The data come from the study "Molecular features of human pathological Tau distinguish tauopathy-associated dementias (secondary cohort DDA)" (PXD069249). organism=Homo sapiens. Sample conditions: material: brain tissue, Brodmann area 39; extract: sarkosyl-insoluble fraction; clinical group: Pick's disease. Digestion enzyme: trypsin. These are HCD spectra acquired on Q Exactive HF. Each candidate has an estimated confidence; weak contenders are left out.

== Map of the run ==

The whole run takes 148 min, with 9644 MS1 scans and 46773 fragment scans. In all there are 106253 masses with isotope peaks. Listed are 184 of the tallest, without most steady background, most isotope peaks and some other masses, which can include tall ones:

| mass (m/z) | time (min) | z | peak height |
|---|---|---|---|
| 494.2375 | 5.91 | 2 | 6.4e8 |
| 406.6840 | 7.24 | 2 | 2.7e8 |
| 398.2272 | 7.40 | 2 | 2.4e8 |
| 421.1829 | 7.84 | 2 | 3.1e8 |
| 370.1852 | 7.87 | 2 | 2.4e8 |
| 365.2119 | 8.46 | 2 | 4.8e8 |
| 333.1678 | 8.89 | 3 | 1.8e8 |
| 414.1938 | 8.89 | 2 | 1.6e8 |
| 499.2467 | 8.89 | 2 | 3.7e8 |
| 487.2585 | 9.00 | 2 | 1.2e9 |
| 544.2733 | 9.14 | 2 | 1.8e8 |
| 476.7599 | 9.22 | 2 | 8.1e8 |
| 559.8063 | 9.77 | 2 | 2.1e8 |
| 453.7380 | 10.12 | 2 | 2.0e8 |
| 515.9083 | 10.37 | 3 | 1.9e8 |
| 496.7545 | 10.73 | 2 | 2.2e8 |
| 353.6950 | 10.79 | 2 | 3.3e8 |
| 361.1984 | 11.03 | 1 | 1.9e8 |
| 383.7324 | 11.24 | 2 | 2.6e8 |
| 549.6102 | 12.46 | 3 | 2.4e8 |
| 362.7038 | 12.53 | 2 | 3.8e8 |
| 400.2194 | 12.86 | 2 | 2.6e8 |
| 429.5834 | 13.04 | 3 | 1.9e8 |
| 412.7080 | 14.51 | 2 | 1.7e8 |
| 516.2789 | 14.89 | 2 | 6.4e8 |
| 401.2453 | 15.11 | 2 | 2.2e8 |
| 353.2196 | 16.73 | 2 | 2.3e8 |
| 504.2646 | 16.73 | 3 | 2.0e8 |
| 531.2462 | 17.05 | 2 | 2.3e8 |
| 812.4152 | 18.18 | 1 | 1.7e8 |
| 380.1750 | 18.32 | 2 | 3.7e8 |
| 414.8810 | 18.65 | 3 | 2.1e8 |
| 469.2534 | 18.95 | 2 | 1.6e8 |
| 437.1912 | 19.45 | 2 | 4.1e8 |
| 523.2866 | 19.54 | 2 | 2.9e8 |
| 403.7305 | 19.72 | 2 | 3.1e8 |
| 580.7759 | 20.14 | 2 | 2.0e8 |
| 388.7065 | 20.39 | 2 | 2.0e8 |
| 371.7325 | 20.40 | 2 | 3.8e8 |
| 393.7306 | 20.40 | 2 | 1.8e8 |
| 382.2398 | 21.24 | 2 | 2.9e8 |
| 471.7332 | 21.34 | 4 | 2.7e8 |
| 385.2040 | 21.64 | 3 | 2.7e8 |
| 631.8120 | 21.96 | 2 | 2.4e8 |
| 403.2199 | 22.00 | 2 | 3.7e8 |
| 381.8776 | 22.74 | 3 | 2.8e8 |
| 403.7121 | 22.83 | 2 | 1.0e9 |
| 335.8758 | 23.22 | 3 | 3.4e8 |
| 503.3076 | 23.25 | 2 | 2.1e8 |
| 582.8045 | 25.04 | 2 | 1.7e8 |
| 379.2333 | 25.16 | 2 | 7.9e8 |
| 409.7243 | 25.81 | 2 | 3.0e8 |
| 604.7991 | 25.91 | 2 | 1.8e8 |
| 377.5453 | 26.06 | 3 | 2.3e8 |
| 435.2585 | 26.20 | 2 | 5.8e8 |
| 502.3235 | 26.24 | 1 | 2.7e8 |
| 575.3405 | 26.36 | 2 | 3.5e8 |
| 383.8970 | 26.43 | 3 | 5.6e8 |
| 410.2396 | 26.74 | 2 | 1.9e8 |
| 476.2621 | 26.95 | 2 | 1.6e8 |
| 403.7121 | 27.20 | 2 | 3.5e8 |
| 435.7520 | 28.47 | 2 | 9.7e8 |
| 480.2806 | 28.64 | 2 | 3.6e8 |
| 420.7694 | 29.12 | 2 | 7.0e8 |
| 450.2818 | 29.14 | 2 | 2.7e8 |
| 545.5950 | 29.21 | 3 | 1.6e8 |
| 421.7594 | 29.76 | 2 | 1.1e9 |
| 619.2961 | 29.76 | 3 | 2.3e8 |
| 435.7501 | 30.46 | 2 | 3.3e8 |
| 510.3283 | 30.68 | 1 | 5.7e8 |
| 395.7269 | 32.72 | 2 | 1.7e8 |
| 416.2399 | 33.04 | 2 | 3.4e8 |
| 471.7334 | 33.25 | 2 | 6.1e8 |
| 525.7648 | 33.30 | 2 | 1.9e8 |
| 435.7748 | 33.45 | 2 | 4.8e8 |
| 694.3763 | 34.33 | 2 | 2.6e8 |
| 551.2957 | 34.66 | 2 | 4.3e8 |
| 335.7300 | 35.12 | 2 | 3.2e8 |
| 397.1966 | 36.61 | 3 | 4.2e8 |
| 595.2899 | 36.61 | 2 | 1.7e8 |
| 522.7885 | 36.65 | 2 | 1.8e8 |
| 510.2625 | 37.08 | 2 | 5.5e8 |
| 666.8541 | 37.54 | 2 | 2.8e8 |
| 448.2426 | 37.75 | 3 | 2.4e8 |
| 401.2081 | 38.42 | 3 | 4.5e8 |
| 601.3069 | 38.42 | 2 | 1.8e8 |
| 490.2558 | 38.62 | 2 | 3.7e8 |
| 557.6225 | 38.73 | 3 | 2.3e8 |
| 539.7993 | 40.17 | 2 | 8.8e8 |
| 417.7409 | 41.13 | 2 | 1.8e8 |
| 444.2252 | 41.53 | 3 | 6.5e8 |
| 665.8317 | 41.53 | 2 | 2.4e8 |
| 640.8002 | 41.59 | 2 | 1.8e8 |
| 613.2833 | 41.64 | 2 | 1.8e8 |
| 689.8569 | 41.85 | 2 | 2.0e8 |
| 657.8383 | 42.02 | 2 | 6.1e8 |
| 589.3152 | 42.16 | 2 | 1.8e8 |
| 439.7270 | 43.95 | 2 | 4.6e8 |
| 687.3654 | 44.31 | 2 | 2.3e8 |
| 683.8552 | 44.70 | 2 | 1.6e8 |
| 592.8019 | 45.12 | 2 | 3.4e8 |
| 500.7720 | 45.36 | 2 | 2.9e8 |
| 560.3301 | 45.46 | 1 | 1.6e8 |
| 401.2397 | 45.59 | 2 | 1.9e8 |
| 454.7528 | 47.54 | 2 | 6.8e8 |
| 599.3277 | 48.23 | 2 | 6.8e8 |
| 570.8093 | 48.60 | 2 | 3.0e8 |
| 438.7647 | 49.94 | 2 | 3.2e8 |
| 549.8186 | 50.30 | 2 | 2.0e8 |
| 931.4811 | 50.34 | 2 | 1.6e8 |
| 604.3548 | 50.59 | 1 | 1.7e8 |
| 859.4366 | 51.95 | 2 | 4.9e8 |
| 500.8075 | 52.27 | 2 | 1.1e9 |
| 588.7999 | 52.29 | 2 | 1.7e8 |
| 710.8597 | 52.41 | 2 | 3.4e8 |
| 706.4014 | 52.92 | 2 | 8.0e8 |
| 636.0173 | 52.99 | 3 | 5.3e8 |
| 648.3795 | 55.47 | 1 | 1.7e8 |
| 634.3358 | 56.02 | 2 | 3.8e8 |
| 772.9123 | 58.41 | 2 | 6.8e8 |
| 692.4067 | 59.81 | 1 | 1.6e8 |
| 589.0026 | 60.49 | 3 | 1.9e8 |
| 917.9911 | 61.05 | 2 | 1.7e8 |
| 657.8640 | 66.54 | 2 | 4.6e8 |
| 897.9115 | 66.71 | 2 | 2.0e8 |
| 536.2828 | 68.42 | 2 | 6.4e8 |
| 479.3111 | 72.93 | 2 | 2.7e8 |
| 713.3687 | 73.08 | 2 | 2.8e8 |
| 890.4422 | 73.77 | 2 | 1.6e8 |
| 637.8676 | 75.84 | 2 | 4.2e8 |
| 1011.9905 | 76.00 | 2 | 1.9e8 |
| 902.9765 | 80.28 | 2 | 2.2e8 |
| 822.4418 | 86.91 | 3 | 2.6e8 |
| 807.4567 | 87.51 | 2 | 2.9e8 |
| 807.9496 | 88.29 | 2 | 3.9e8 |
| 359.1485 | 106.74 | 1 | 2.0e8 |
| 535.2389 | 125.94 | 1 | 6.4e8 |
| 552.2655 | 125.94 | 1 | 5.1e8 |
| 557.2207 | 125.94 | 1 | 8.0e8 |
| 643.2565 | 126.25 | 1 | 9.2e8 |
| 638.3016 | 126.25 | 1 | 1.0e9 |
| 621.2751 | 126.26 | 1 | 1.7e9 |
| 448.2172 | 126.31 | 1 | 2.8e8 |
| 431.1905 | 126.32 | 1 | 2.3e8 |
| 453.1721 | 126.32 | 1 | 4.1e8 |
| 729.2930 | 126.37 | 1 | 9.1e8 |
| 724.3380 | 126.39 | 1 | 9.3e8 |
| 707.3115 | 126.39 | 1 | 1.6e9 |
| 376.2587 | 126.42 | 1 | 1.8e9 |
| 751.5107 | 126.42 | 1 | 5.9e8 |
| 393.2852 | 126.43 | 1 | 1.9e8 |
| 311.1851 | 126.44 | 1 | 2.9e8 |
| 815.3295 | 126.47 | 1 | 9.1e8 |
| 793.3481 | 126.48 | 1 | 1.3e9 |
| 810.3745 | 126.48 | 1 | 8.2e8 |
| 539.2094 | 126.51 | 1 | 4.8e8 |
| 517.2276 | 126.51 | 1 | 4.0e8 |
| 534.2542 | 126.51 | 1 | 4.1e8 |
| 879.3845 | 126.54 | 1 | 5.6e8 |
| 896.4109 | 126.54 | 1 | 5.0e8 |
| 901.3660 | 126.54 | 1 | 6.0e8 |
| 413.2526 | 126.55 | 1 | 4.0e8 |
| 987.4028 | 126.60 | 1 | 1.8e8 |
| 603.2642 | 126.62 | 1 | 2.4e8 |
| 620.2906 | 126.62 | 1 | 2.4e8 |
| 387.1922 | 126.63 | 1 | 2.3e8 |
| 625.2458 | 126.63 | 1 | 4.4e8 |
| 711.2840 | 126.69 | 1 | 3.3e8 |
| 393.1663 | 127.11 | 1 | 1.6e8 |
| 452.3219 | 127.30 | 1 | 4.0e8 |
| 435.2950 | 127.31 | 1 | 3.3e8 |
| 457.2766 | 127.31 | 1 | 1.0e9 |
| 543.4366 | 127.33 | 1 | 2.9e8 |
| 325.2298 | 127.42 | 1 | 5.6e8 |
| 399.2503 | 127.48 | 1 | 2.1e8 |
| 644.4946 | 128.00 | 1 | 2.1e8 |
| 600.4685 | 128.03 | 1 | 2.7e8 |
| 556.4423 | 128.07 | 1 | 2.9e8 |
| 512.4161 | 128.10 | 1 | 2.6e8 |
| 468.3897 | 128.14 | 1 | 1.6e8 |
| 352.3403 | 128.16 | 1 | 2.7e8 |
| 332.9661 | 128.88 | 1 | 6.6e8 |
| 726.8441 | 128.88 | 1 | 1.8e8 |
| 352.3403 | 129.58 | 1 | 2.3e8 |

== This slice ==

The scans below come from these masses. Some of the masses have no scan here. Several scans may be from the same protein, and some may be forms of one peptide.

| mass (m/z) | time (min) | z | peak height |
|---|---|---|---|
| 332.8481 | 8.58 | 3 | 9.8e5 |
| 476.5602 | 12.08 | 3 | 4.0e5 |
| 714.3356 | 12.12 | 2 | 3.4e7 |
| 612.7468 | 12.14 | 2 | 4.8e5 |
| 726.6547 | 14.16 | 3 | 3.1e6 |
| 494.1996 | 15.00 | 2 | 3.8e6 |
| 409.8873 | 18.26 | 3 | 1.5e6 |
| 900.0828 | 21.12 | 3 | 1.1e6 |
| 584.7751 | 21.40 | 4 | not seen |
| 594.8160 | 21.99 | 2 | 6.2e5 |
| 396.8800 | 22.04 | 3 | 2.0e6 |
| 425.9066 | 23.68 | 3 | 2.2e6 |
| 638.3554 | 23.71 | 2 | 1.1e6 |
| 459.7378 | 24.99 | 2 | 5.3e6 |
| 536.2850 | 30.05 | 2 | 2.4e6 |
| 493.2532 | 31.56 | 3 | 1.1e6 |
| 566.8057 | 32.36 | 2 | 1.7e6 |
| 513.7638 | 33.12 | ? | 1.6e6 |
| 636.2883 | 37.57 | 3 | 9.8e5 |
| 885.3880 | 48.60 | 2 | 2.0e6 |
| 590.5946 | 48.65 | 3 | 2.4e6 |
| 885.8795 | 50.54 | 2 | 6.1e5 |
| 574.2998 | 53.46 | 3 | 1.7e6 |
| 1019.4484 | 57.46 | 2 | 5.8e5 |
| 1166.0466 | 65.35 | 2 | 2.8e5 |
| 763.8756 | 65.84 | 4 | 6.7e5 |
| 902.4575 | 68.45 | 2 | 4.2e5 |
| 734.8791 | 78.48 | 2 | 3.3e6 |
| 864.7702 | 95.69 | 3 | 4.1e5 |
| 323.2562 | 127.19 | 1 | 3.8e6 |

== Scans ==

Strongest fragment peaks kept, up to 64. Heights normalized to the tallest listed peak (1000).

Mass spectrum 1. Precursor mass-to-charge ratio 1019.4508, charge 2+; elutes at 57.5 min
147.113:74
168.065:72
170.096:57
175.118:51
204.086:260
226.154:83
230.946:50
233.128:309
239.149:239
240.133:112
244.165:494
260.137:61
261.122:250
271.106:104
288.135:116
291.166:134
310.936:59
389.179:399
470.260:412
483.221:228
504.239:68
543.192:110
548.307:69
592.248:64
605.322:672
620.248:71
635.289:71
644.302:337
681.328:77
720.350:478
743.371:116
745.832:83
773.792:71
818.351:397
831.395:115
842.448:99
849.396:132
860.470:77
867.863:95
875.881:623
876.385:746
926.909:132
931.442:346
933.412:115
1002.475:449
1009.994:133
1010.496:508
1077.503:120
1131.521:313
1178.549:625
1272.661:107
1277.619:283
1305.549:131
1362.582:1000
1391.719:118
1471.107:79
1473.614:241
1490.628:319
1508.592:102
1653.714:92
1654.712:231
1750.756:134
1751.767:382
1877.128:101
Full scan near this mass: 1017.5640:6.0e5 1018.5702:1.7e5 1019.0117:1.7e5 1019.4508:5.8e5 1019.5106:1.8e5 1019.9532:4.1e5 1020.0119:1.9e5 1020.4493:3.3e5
Putative peptide: WTPYQGC(+71.04)EALC(+71.04)C(+71.04)PEPK
Chance of being right: 99%
Explained peaks:
mz,ion
147.113,y1
244.165,y2
470.260,y4
644.302,y5
818.351,y6
931.442,y7
1002.475,y8
1131.521,y9
1305.549,y10
1362.582,y11
1490.628,y12
745.832,y12++
1653.714,y13
1750.756,y14
875.881,y14++
288.135,b2
226.154,y2-H2O
1473.614,y12-NH3
260.137,a2
389.179,PYQ internal
620.248,PYQGC(+71.04) internal
876.385,y14++ isotope

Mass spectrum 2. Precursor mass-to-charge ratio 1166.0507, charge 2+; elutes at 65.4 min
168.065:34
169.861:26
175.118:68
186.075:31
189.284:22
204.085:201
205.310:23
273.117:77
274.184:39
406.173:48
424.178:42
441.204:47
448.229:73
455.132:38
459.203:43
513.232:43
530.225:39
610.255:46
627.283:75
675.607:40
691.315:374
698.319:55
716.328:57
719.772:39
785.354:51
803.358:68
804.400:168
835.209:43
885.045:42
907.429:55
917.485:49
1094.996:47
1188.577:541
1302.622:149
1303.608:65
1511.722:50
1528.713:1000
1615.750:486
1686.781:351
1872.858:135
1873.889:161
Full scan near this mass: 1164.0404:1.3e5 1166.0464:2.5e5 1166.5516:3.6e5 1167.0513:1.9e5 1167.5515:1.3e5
Putative peptide: SVGSQWASPENPC(+71.04)LINEC(+71.04)VR
Chance of being right: 99%
Explained peaks:
mz,ion
175.118,y1
274.184,y2
448.229,y3
691.315,y5
804.400,y6
917.485,y7
1188.577,y9
1302.622,y10
1528.713,y12
1615.750,y13
1686.781,y14
1872.858,y15
716.328,b7
803.358,b8
441.204,b5-H2O
627.283,b6-H2O
698.319,b7-H2O
785.354,b8-H2O
273.117,GSQ internal

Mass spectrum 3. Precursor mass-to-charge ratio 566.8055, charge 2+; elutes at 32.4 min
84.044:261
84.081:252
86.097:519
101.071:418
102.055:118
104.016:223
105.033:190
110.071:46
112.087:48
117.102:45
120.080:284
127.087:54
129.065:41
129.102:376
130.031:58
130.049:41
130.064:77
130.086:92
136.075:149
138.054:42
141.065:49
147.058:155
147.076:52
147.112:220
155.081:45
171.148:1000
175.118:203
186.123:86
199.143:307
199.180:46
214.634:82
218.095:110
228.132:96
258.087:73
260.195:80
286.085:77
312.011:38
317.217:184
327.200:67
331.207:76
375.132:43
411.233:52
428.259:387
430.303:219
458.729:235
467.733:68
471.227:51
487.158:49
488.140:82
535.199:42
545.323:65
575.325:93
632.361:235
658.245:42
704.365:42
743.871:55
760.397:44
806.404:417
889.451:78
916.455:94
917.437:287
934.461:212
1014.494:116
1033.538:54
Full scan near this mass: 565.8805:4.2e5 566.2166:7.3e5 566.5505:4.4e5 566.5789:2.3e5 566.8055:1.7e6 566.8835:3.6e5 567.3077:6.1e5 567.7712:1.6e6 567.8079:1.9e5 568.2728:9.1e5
Putative peptide: VVQC(+71.04)SDLGLK
Chance of being right: 99%
Explained peaks:
mz,ion
147.112,y1
260.195,y2
317.217,y3
430.303,y4
545.323,y5
632.361,y6
806.404,y7
934.461,y8
467.733,y8++
1033.538,y9
199.143,b2
327.200,b3
129.102,y1-H2O
130.086,y1-NH3
916.455,y8-H2O
917.437,y8-NH3
458.729,y8-H2O++
171.148,a2
228.132,VQ internal
84.044,imm Q-NH3
84.081,imm K-NH3
86.097,imm L/I
101.071,imm Q

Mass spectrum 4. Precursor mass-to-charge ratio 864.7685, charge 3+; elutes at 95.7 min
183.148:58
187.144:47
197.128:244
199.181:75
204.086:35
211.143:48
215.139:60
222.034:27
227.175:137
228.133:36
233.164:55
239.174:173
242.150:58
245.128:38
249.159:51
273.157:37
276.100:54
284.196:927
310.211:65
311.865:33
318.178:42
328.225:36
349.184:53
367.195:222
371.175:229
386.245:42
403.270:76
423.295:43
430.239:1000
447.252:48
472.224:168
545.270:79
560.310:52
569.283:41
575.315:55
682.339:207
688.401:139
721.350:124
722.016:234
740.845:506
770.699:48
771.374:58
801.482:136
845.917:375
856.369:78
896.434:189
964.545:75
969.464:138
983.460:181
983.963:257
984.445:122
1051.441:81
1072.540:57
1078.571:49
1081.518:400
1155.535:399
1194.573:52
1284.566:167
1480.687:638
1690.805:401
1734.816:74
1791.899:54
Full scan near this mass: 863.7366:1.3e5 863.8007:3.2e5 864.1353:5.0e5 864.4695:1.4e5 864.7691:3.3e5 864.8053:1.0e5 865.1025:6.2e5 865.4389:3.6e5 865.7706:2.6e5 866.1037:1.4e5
Putative peptide: GLLFPVC(+71.04)TPLPVEGELC(+71.04)HDPASR
Chance of being right: 99%
Explained peaks:
mz,ion
430.239,y4
545.270,y5
682.339,y6
856.369,y7
969.464,y8
1155.535,y10
1284.566,y11
1480.687,y13
740.845,y13++
1690.805,y15
845.917,y15++
1791.899,y16
896.434,y16++
983.460,y17++
1081.518,y19++
284.196,b3
245.128,y2-NH3
183.148,PL-CO internal
197.128,PV internal
211.143,PL internal
276.100,C(+71.04)T internal
310.211,LPV internal
371.175,PVC(+71.04) internal
472.224,PVC(+71.04)T internal
983.963,y17++ isotope
Probably co-isolated: IITITGTQDQIQNAQYLLQNSVK (3+, m/z 863.80): b2 227.175, b3 328.225, y5 575.315, y6 688.401, y7 801.482, y8 964.545

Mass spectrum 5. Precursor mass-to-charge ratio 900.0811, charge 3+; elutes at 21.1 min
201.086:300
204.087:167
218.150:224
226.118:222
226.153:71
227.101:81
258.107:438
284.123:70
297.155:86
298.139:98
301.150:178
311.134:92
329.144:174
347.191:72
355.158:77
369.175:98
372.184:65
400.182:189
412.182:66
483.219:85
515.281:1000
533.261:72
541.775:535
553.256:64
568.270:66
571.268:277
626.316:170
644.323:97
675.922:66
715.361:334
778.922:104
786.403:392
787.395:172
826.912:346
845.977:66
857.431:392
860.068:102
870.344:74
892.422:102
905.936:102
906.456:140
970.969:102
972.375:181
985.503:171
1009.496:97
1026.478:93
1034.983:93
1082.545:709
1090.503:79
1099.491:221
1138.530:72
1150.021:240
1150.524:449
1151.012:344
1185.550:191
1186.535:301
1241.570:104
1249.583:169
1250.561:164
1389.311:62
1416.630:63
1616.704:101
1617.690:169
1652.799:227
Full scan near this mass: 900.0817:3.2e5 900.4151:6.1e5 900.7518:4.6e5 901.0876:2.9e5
Putative peptide: AEGAATEEEGTPKESEPQAAAEPAEAK
Chance of being right: 99%
Explained peaks:
mz,ion
218.150,y2
347.191,y3
515.281,y5
644.323,y6
715.361,y7
786.403,y8
857.431,y9
985.503,y10
1082.545,y11
541.775,y11++
1652.799,y16
826.912,y16++
905.936,y18++
1034.983,y20++
1099.491,y21++
1150.021,y22++
1185.550,y23++
1249.583,y25++
201.086,b2
258.107,b3
329.144,b4
400.182,b5
1616.704,b16
626.316,y6-H2O
533.261,y11-NH3++
1026.478,y20-NH3++
1090.503,y21-H2O++
311.134,b4-H2O
483.219,b6-H2O
870.344,b9-H2O
301.150,a4
372.184,a5
226.118,PQ internal
226.153,PK internal
227.101,EP internal
297.155,PQA internal
298.139,AEP internal
355.158,EPQ internal
369.175,AAEP internal
568.270,PQAAAE internal
571.268,PKESE internal
1150.524,y22++ isotope

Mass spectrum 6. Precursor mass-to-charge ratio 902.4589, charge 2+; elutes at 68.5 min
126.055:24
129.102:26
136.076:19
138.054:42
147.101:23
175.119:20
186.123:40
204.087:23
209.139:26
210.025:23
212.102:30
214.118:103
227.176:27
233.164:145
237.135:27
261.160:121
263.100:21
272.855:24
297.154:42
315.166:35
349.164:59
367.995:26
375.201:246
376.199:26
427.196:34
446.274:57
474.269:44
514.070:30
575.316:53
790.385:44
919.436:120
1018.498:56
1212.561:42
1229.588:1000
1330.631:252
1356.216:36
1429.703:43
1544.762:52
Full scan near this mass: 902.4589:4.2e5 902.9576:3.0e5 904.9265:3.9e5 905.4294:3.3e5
Putative peptide: FLNVTPNVEVNVEC(+71.04)R
Chance of being right: 99%
Explained peaks:
mz,ion
175.119,y1
349.164,y2
790.385,y6
919.436,y7
1018.498,y8
1229.588,y10
1330.631,y11
1429.703,y12
261.160,b2
375.201,b3
474.269,b4
575.316,b5
1212.561,y10-NH3
233.164,a2
446.274,a4
186.123,NV-CO internal
212.102,PN internal
214.118,NV internal
297.154,NVT-H2O internal
315.166,NVT internal

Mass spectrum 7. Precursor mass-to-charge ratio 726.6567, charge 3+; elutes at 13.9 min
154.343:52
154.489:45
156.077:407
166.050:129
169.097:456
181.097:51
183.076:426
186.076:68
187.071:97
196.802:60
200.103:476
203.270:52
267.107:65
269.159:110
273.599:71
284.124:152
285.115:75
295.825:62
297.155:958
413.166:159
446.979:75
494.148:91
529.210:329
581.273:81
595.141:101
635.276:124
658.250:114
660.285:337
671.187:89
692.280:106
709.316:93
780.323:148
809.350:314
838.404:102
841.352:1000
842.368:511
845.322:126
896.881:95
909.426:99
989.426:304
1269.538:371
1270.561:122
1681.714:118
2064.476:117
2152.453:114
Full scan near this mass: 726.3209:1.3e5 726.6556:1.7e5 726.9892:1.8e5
Putative peptide: no confident match

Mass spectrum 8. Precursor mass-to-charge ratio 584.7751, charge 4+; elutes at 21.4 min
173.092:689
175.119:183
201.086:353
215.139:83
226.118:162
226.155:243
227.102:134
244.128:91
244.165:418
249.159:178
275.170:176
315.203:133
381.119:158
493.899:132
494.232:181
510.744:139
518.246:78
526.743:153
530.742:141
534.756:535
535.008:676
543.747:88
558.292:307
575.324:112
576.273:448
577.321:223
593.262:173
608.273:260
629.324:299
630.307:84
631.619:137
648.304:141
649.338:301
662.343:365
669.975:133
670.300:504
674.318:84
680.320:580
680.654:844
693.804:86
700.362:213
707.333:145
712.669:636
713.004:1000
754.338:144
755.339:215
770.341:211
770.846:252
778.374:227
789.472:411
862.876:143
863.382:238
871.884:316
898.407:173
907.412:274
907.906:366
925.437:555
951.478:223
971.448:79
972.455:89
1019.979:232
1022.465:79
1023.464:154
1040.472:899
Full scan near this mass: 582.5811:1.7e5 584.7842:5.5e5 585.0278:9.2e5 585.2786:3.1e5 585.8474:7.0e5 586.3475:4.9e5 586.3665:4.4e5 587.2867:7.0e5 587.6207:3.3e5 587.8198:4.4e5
Putative peptide: AEPPKAPEQEQAAPGPAAGGEAPK plus a calcium ion in place of two protons (+37.947 Da), site not determined
Chance of being right: 90%
Explained peaks:
mz,ion
244.165,y2
315.203,y3
558.292,y6
629.324,y7
700.362,y8
951.478,y11
871.884,y18++
907.412,y19++
971.448,y20++
1019.979,y21++
680.320,y21+++
712.669,y22+++
534.756,y22++++
201.086,b2
770.341,b15++
226.155,y2-H2O
862.876,y18-H2O++
863.382,y18-NH3++
898.407,y19-H2O++
173.092,a2
226.118,APG internal
535.008,y22++++ isotope
680.654,y21+++ isotope
713.004,y22+++ isotope
770.846,b15++ isotope
907.906,y19++ isotope

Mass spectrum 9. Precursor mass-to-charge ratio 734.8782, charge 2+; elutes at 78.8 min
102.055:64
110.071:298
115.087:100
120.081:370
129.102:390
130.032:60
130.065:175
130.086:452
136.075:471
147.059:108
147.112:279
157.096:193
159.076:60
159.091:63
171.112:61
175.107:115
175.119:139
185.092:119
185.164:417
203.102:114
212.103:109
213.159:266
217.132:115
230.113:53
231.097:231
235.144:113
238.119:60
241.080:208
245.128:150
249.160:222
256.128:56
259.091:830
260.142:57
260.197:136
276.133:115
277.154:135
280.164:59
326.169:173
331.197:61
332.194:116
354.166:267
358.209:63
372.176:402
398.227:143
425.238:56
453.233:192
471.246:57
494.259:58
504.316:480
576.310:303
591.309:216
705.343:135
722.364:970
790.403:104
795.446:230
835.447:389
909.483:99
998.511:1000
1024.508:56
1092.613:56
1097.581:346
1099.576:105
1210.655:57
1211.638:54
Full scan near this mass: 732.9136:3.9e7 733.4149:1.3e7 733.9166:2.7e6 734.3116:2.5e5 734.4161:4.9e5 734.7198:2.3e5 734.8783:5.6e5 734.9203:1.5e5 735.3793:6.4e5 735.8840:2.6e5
Putative peptide: EEIVYLPC(+71.04)IYR
Chance of being right: 99%
Explained peaks:
mz,ion
175.119,y1
722.364,y5
835.447,y6
998.511,y7
1097.581,y8
1210.655,y9
259.091,b2
372.176,b3
471.246,b4
705.343,y5-NH3
241.080,b2-H2O
354.166,b3-H2O
453.233,b4-H2O
102.055,a1
231.097,a2
185.164,IV-CO internal
213.159,IV internal
249.160,YL-CO internal
277.154,YL internal
136.075,imm Y

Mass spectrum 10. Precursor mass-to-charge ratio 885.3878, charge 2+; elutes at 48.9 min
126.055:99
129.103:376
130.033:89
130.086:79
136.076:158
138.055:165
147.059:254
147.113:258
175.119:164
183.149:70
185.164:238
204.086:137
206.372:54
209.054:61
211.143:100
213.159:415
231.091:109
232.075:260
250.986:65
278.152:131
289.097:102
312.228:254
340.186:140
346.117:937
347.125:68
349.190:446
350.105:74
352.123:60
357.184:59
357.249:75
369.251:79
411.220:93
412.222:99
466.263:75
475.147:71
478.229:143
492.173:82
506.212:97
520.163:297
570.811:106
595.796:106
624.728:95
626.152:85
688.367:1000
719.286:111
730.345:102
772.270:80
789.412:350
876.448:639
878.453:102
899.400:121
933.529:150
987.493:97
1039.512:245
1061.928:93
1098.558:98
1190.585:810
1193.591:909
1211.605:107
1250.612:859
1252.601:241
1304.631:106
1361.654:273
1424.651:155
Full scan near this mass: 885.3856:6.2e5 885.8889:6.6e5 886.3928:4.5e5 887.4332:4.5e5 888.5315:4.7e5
Putative peptide: C(+71.04)GNC(+71.04)GPGYSTPLEAMK
Chance of being right: 99%
Explained peaks:
mz,ion
147.113,y1
278.152,y2
349.190,y3
478.229,y4
688.367,y6
789.412,y7
876.448,y8
1039.512,y9
1193.591,y11
1250.612,y12
1424.651,y13
232.075,b2
346.117,b3
520.163,b4
129.103,y1-H2O
130.086,y1-NH3
147.059,a1
183.149,PL-CO internal
211.143,PL internal
289.097,NC(+71.04) internal
340.186,PLE internal
136.076,imm Y

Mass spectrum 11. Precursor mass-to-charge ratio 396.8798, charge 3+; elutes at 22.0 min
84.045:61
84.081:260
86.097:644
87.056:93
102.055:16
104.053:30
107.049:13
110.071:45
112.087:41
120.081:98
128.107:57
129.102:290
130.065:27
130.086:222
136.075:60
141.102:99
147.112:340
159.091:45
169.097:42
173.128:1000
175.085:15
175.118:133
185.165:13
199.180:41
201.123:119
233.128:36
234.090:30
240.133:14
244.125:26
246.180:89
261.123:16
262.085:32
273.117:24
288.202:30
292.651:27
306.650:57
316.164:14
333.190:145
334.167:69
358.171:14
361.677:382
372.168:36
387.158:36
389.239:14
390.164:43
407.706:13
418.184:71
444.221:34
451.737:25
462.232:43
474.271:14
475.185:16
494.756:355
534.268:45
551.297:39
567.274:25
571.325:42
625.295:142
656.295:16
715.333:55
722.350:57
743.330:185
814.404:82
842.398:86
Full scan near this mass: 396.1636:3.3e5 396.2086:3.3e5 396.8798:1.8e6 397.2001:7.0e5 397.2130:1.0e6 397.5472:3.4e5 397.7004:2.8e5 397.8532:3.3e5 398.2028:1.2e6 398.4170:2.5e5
Putative peptide: SLSC(+71.04)RPPMVK
Chance of being right: 99%
Explained peaks:
mz,ion
147.112,y1
246.180,y2
474.271,y4
571.325,y5
494.756,y8++
551.297,y9++
201.123,b2
129.102,y1-H2O
130.086,y1-NH3
173.128,a2
234.090,SC(+71.04)-CO internal
262.085,SC(+71.04) internal
418.184,SC(+71.04)R internal
84.081,imm K-NH3
86.097,imm L/I
104.053,imm M
112.087,imm R-NH3

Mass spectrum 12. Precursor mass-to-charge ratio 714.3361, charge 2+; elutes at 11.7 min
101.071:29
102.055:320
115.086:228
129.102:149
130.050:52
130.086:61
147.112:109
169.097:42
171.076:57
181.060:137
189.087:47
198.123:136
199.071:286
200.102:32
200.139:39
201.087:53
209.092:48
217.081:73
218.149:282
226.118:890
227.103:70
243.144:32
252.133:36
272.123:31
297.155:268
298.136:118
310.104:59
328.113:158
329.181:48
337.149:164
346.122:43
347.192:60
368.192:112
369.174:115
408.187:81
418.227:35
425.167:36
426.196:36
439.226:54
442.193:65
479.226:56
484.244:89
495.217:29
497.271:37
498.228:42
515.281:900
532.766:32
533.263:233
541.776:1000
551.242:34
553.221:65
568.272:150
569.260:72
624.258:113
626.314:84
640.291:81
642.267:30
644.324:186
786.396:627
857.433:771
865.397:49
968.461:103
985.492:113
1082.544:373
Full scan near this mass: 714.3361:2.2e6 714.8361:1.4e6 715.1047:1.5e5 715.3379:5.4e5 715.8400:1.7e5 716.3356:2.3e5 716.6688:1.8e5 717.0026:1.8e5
Against scan 5, this peptide measures about 1270.56 Da lighter. Recurring here: scan 5's y3, y5, y6, y8, y9, y10, y11 and y11++.
Putative peptide: ESEPQAAAEPAEAK
Chance of being right: 99%
Explained peaks:
mz,ion
147.112,y1
218.149,y2
347.192,y3
418.227,y4
515.281,y5
644.324,y6
786.396,y8
857.433,y9
985.492,y10
1082.544,y11
541.776,y11++
217.081,b2
346.122,b3
642.267,b6
129.102,y1-H2O
130.086,y1-NH3
200.139,y2-H2O
329.181,y3-H2O
497.271,y5-H2O
626.314,y6-H2O
968.461,y10-NH3
484.244,y10-H2O++
532.766,y11-H2O++
533.263,y11-NH3++
199.071,b2-H2O
328.113,b3-H2O
425.167,b4-H2O
553.221,b5-H2O
624.258,b6-H2O
102.055,a1
189.087,a2
169.097,PA internal
198.123,PQ-CO internal
200.102,QA internal
201.087,AE internal
209.092,EP-H2O internal
226.118,PQ internal
227.103,EP internal
272.123,AAE internal
297.155,PQA internal
368.192,PQAA internal
369.174,AAEP internal
426.196,EPQA internal
439.226,PQAAA internal
442.193,SEPQ internal
568.272,PQAAAE internal
101.071,imm Q

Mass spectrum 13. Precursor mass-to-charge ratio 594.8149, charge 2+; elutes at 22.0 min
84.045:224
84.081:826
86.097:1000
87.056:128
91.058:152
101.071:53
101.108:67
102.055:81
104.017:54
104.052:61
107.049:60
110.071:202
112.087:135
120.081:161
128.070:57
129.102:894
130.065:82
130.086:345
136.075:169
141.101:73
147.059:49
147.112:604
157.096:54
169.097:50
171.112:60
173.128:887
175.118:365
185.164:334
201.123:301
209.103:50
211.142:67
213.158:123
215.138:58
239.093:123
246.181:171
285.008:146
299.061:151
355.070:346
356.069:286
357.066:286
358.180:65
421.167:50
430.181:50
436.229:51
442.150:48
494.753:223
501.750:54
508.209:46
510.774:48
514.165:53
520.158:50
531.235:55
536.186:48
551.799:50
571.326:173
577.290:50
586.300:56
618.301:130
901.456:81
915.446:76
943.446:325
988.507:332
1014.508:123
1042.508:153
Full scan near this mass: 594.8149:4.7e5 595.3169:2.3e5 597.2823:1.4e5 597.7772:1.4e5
Same neutral mass as scan 11, at another charge and at about the same time. Shared peaks include that scan's b2, y1, y2, y5 and y8++.
Putative peptide: SLSC(+71.04)RPPMVK
Chance of being right: 99%
Explained peaks:
mz,ion
147.112,y1
246.181,y2
571.326,y5
988.507,y8
494.753,y8++
201.123,b2
618.301,b5
358.180,b6++
943.446,b8
1042.508,b9
129.102,y1-H2O
130.086,y1-NH3
173.128,a2
915.446,a8
586.300,p-NH3++
84.081,imm K-NH3
86.097,imm L/I
101.108,imm K
104.052,imm M
112.087,imm R-NH3

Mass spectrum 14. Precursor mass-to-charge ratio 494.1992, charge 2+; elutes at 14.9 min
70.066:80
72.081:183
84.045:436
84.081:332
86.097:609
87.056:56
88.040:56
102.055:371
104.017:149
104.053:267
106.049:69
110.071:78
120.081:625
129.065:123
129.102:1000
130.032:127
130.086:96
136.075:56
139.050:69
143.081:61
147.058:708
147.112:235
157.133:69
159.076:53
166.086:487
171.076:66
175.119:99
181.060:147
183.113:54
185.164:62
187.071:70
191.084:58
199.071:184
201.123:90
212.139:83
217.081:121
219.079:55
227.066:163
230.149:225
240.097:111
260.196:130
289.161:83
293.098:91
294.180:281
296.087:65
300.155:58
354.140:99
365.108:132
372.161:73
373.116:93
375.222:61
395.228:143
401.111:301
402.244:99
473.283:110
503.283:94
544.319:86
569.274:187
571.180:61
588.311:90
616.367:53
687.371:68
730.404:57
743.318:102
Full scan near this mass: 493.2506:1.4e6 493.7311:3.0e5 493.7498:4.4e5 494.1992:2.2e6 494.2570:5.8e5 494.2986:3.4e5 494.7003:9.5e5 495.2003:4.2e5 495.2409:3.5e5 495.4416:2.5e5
Putative peptide: EDC(+71.04)C(+71.04)TKF
Chance of being right: 99%
Explained peaks:
mz,ion
166.086,y1
294.180,y2
395.228,y3
569.274,y4
743.318,y5
372.161,y5++
227.066,b2-H2O
401.111,b3-H2O
102.055,a1
217.081,a2
84.045,imm E-H2O
84.081,imm K-NH3
88.040,imm D
120.081,imm F

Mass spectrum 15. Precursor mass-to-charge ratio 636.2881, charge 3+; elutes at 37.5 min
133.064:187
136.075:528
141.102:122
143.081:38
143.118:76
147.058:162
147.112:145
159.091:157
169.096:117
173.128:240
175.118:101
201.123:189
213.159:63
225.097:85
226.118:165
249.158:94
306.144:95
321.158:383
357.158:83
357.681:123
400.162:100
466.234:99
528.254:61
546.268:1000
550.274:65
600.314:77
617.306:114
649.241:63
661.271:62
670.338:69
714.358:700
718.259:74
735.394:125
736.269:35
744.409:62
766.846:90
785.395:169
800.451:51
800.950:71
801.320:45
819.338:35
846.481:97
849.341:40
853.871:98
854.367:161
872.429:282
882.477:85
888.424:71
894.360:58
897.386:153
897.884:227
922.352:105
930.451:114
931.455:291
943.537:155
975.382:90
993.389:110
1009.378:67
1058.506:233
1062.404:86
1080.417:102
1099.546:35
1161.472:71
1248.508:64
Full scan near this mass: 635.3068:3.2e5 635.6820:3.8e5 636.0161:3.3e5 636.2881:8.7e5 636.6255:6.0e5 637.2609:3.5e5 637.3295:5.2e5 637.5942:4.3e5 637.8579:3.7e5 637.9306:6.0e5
Putative peptide: LSC(+71.04)SYSHWSAPAPQC(+71.04)K
Chance of being right: 99%
Explained peaks:
mz,ion
147.112,y1
321.158,y2
546.268,y4
617.306,y5
714.358,y6
357.681,y6++
785.395,y7
872.429,y8
1058.506,y9
766.846,y13++
853.871,y14++
897.386,y15++
201.123,b2
528.254,y4-H2O
357.158,b3-H2O
173.128,a2
141.102,AP-CO internal
169.096,AP internal
225.097,SH internal
226.118,PQ internal
400.162,PQC(+71.04) internal
136.075,imm Y
159.091,imm W
854.367,y14++ isotope
897.884,y15++ isotope

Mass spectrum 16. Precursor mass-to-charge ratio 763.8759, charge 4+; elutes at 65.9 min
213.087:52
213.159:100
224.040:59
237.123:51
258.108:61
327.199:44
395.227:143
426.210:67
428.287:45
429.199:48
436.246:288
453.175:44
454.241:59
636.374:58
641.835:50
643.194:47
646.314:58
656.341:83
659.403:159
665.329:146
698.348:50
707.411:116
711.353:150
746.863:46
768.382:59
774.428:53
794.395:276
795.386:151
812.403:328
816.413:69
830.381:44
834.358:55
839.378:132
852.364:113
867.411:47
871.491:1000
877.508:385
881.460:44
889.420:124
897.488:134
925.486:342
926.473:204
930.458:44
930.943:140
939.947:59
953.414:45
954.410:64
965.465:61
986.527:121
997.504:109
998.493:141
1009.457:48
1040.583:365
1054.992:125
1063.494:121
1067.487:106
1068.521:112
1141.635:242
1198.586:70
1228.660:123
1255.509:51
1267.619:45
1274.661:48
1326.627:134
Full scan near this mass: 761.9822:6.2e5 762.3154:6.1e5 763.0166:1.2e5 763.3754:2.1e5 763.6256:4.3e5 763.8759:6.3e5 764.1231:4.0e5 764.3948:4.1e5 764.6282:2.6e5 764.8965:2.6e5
Putative peptide: RPGDVWTLPDQC(+71.04)HTVTC(+71.04)QPDGQTLLK isolated at M+2
Chance of being right: 80%
Lower-ranked matches: RPGDVWTLPDQ(+0.98)C(+71.04)HTVTC(+71.04)QPDGQTLLK isolated at M+1 10%
Explained peaks (first sequence):
mz,ion
659.403,y6
774.428,y7
871.491,y8
436.246,y8++
1274.661,y11
1063.494,y18++
965.465,y25+++
426.210,b4
711.353,b6
812.403,b7
925.486,b8
839.378,b14++
1054.992,y18-NH3++
794.395,b7-H2O
795.386,b7-NH3
454.241,b8-H2O++
830.381,b14-H2O++
930.458,b16-H2O++
930.943,b16-NH3++
897.488,a8
213.087,PD internal

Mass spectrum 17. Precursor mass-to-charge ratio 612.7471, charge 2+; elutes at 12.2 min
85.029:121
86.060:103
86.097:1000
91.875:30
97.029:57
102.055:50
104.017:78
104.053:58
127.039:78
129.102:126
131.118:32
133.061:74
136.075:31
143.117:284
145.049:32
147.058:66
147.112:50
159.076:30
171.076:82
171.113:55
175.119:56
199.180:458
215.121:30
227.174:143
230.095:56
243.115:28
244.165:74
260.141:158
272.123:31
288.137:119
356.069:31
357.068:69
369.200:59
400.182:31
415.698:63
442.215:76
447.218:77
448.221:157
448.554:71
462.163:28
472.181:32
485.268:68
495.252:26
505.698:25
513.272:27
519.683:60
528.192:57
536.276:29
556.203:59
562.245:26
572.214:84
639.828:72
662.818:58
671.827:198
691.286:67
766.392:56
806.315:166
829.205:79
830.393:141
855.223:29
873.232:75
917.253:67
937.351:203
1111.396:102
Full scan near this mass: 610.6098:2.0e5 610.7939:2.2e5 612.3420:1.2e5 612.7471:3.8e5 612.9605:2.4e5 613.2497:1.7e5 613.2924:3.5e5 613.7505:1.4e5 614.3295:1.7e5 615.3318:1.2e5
Putative peptide: IC(+71.04)MDEDGNEK
Chance of being right: 99%
Explained peaks:
mz,ion
147.112,y1
447.218,y4
562.245,y5
691.286,y6
806.315,y7
937.351,y8
1111.396,y9
556.203,y9++
288.137,b2
129.102,y1-H2O
260.141,a2
86.097,imm L/I
102.055,imm E
104.053,imm M

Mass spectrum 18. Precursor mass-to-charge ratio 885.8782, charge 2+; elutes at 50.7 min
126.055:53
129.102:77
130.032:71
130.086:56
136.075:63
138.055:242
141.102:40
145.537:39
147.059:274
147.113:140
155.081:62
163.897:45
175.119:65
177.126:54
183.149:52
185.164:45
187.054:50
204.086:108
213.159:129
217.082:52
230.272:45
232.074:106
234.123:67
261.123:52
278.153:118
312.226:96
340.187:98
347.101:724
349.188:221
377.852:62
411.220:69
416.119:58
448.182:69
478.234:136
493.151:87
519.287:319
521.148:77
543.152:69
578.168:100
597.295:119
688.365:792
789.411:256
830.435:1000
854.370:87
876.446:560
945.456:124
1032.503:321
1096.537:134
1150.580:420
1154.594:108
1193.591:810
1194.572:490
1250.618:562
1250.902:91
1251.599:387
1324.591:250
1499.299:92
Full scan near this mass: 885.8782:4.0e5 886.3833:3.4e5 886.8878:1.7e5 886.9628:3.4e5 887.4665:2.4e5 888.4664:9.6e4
Relative to scan 10, the neutral mass is about 0.98 Da heavier. Recurring here: that scan's y2, y3, y4, y6, y7, y8, y11 and y12. Shifted by that mass: scan 10's b3 to 347.101, b4 to 521.148.
Putative peptide: C(+71.04)GN(+0.98)C(+71.04)GPGYSTPLEAMK
Chance of being right: 99%
Explained peaks:
mz,ion
147.113,y1
278.153,y2
349.188,y3
478.234,y4
688.365,y6
789.411,y7
876.446,y8
1096.537,y10
1193.591,y11
597.295,y11++
1250.618,y12
232.074,b2
347.101,b3
521.148,b4
578.168,b5
129.102,y1-H2O
130.086,y1-NH3
261.123,y2-NH3
147.059,a1
493.151,a4
155.081,GP internal
340.187,PLE internal
411.220,PLEA internal
136.075,imm Y

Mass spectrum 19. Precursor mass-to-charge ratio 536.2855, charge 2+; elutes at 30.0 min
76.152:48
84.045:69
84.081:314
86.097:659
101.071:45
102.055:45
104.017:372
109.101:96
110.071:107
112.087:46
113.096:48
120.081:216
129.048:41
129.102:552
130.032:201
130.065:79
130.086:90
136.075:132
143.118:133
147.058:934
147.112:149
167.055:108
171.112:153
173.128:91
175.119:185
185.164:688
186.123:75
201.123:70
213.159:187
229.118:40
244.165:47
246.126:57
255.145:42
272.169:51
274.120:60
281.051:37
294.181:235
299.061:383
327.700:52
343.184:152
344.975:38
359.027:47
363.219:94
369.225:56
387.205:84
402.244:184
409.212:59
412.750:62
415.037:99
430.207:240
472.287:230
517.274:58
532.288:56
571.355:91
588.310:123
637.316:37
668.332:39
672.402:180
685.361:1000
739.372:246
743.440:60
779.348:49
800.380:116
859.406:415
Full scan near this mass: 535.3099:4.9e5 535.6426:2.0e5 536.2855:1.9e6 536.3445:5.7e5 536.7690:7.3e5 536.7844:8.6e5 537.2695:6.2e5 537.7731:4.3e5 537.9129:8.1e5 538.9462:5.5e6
Putative peptide: LVC(+71.04)PADNLR
Chance of being right: 99%
Explained peaks:
mz,ion
175.119,y1
402.244,y3
517.274,y4
588.310,y5
685.361,y6
343.184,y6++
859.406,y7
430.207,y7++
213.159,b2
387.205,b3
668.332,y6-NH3
185.164,a2
86.097,imm L/I
112.087,imm R-NH3

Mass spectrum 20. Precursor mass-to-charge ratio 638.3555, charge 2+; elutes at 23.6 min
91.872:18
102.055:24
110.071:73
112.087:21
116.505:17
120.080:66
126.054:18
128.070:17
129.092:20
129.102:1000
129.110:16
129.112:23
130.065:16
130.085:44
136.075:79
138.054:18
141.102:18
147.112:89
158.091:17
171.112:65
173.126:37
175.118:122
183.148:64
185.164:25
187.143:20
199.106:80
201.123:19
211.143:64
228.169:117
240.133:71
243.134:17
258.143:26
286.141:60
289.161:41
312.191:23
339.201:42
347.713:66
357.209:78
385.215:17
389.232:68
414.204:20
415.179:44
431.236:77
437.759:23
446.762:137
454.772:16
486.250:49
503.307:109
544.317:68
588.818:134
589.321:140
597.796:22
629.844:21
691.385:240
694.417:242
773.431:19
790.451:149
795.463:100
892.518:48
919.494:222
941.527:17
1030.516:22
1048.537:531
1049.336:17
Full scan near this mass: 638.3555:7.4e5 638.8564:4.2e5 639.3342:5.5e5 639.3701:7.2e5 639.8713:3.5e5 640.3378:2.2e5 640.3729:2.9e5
Putative peptide: VKEEVFIQQR
Chance of being right: 99%
Explained peaks:
mz,ion
175.118,y1
431.236,y3
544.317,y4
691.385,y5
790.451,y6
919.494,y7
1048.537,y8
588.818,y9++
228.169,b2
357.209,b3
486.250,b4
158.091,y1-NH3
414.204,y3-NH3
773.431,y6-NH3
1030.516,y8-H2O
211.143,b2-NH3
339.201,b3-H2O
629.844,p-NH3++
102.055,imm E
112.087,imm R-NH3
120.080,imm F
129.112,imm R
589.321,y9++ isotope

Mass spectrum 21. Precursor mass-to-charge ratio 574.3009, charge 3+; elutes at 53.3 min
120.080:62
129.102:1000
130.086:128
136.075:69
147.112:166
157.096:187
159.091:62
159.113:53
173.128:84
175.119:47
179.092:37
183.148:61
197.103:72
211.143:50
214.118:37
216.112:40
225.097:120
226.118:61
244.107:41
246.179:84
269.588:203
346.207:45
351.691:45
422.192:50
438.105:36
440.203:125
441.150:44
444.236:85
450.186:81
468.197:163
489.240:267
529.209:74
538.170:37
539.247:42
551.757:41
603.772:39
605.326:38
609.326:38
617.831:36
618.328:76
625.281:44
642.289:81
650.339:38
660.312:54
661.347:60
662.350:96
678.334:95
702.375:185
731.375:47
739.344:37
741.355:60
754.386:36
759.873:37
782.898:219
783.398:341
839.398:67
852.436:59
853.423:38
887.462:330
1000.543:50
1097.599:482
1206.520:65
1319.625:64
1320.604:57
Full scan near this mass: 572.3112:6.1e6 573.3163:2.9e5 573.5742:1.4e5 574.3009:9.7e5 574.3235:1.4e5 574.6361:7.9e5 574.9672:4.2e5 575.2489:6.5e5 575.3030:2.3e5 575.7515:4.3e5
Putative peptide: GVGWSHPLPQC(+71.04)EIVK
Chance of being right: 99%
Explained peaks:
mz,ion
147.112,y1
246.179,y2
662.350,y5
887.462,y7
444.236,y7++
1000.543,y8
1097.599,y9
617.831,y10++
661.347,y11++
754.386,y12++
782.898,y13++
157.096,b2
214.118,b3
130.086,y1-NH3
129.102,a2
183.148,PL-CO internal
197.103,SH-CO internal
211.143,PL internal
216.112,GW-CO internal
225.097,SH internal
226.118,PQ internal
244.107,GW internal
468.197,GWSH internal
529.209,PQC(+71.04)E internal
642.289,PQC(+71.04)EI internal
739.344,PLPQC(+71.04)E internal
741.355,PQC(+71.04)EIV internal
159.091,imm W
783.398,y13++ isotope

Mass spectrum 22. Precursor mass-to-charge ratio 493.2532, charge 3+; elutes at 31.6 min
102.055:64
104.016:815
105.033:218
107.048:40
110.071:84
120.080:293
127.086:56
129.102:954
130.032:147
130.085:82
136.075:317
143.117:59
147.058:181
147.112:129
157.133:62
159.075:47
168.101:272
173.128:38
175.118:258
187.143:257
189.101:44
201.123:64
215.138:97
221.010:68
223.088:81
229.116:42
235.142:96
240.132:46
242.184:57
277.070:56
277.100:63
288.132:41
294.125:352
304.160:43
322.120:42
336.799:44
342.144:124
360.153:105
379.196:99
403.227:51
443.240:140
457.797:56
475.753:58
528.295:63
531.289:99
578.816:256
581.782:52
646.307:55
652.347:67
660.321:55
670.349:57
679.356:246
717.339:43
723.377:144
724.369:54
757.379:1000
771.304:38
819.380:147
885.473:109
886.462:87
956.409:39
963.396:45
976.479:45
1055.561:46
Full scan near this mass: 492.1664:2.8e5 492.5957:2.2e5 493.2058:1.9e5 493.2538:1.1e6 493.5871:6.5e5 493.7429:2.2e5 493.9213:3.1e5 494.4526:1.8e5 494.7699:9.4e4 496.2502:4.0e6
Putative peptide: C(+71.04)FTGLKPEQVER
Chance of being right: 99%
Explained peaks:
mz,ion
175.118,y1
304.160,y2
403.227,y3
531.289,y4
660.321,y5
757.379,y6
379.196,y6++
885.473,y7
443.240,y7++
528.295,y9++
578.816,y10++
652.347,y11++
322.120,b2
147.058,a1
294.125,a2
102.055,imm E
120.080,imm F

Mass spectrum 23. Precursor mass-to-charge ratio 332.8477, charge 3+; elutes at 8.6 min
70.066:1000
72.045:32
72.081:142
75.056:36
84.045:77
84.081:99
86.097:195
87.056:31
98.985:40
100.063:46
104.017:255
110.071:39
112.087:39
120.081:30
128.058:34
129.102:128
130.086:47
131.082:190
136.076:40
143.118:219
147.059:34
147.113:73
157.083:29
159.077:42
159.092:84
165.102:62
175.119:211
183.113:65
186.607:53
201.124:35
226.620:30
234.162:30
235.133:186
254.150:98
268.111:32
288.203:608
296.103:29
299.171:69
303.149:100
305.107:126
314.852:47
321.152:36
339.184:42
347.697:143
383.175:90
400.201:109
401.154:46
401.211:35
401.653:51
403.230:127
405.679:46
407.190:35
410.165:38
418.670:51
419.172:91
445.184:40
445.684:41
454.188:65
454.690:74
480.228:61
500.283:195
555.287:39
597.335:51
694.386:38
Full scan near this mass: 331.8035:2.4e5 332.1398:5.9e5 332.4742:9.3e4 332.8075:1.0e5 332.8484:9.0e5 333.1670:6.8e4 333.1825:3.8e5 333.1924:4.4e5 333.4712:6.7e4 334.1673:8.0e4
Putative peptide: C(+71.04)KPPPDIR
Chance of being right: 99%
Explained peaks:
mz,ion
175.119,y1
288.203,y2
403.230,y3
500.283,y4
597.335,y5
299.171,y5++
694.386,y6
347.697,y6++
303.149,b2
400.201,b3
339.184,y6-NH3++
383.175,b3-NH3
480.228,b4-NH3
147.059,a1
407.190,PPPD internal
70.066,imm P
84.081,imm K-NH3
86.097,imm L/I
112.087,imm R-NH3

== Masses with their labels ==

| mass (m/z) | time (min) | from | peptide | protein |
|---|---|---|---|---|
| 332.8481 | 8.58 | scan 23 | C(+71.04)KPPPDIR | C4BPA |
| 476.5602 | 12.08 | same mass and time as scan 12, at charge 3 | ESEPQAAAEPAEAK | BASP1 |
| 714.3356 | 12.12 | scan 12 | ESEPQAAAEPAEAK | BASP1 |
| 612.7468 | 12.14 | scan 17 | IC(+71.04)MDEDGNEK | VWF |
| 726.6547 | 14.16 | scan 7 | no label | - |
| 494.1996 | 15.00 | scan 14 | EDC(+71.04)C(+71.04)TKF | GPM6B |
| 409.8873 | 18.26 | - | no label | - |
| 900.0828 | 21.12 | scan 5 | AEGAATEEEGTPKESEPQAAAEPAEAK | BASP1 |
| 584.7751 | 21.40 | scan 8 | AEPPKAPEQEQAAPGPAAGGEAPK with a calcium ion in place of two protons (+37.947 Da) (unlocalised) | BASP1 |
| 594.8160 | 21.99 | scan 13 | SLSC(+71.04)RPPMVK | VWF |
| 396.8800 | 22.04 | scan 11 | SLSC(+71.04)RPPMVK | VWF |
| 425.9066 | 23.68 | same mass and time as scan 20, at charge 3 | VKEEVFIQQR | VWF |
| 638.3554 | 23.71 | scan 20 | VKEEVFIQQR | VWF |
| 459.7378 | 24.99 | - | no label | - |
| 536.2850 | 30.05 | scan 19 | LVC(+71.04)PADNLR | VWF |
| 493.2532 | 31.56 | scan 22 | C(+71.04)FTGLKPEQVER | GOT2 |
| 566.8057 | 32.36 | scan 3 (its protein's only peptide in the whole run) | VVQC(+71.04)SDLGLK | BGN (rests on one peptide) |
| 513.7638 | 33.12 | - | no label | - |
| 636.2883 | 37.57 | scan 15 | LSC(+71.04)SYSHWSAPAPQC(+71.04)K | C4BPA |
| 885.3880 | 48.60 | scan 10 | C(+71.04)GNC(+71.04)GPGYSTPLEAMK | SELENBP1 |
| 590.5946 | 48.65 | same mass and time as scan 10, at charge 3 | C(+71.04)GNC(+71.04)GPGYSTPLEAMK | SELENBP1 |
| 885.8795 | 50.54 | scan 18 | C(+71.04)GN(+0.98)C(+71.04)GPGYSTPLEAMK | SELENBP1 |
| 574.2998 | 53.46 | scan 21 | GVGWSHPLPQC(+71.04)EIVK | C4BPA |
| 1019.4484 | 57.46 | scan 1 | WTPYQGC(+71.04)EALC(+71.04)C(+71.04)PEPK | C4BPA |
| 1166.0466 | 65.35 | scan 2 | SVGSQWASPENPC(+71.04)LINEC(+71.04)VR | VWF |
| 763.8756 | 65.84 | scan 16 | RPGDVWTLPDQC(+71.04)HTVTC(+71.04)QPDGQTLLK isolated at M+2 (uncertain) | VWF |
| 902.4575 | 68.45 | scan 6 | FLNVTPNVEVNVEC(+71.04)R | ATP1B2 |
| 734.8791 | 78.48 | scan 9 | EEIVYLPC(+71.04)IYR | SELENBP1 |
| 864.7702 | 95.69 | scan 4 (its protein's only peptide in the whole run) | GLLFPVC(+71.04)TPLPVEGELC(+71.04)HDPASR | DKK3 (rests on one peptide) |
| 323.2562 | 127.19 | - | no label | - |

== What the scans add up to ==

- Scans 1, 15, 21 and 23: 4 peptides of C4b-binding protein alpha chain (C4BPA, P04003). These scans cover residues 160-182, 354-369 and 466-481 of its 597 residues.
- Scans 2, 11, 13, 16, 17, 19 and 20: 6 peptides of von Willebrand factor (VWF, P04275). These scans cover residues 764-782, 1878-1913 and 2516-2545 of its 2813 residues.
- Scans 5, 8 and 12: 3 peptides of Brain acid soluble protein 1 (BASP1, P80723). These scans cover residues 26-52 and 98-121 of its 227 residues.
- Scans 9, 10 and 18: 2 peptides of Methanethiol oxidase (SELENBP1, Q13228). These scans cover residues 5-20 and 24-34 of its 472 residues.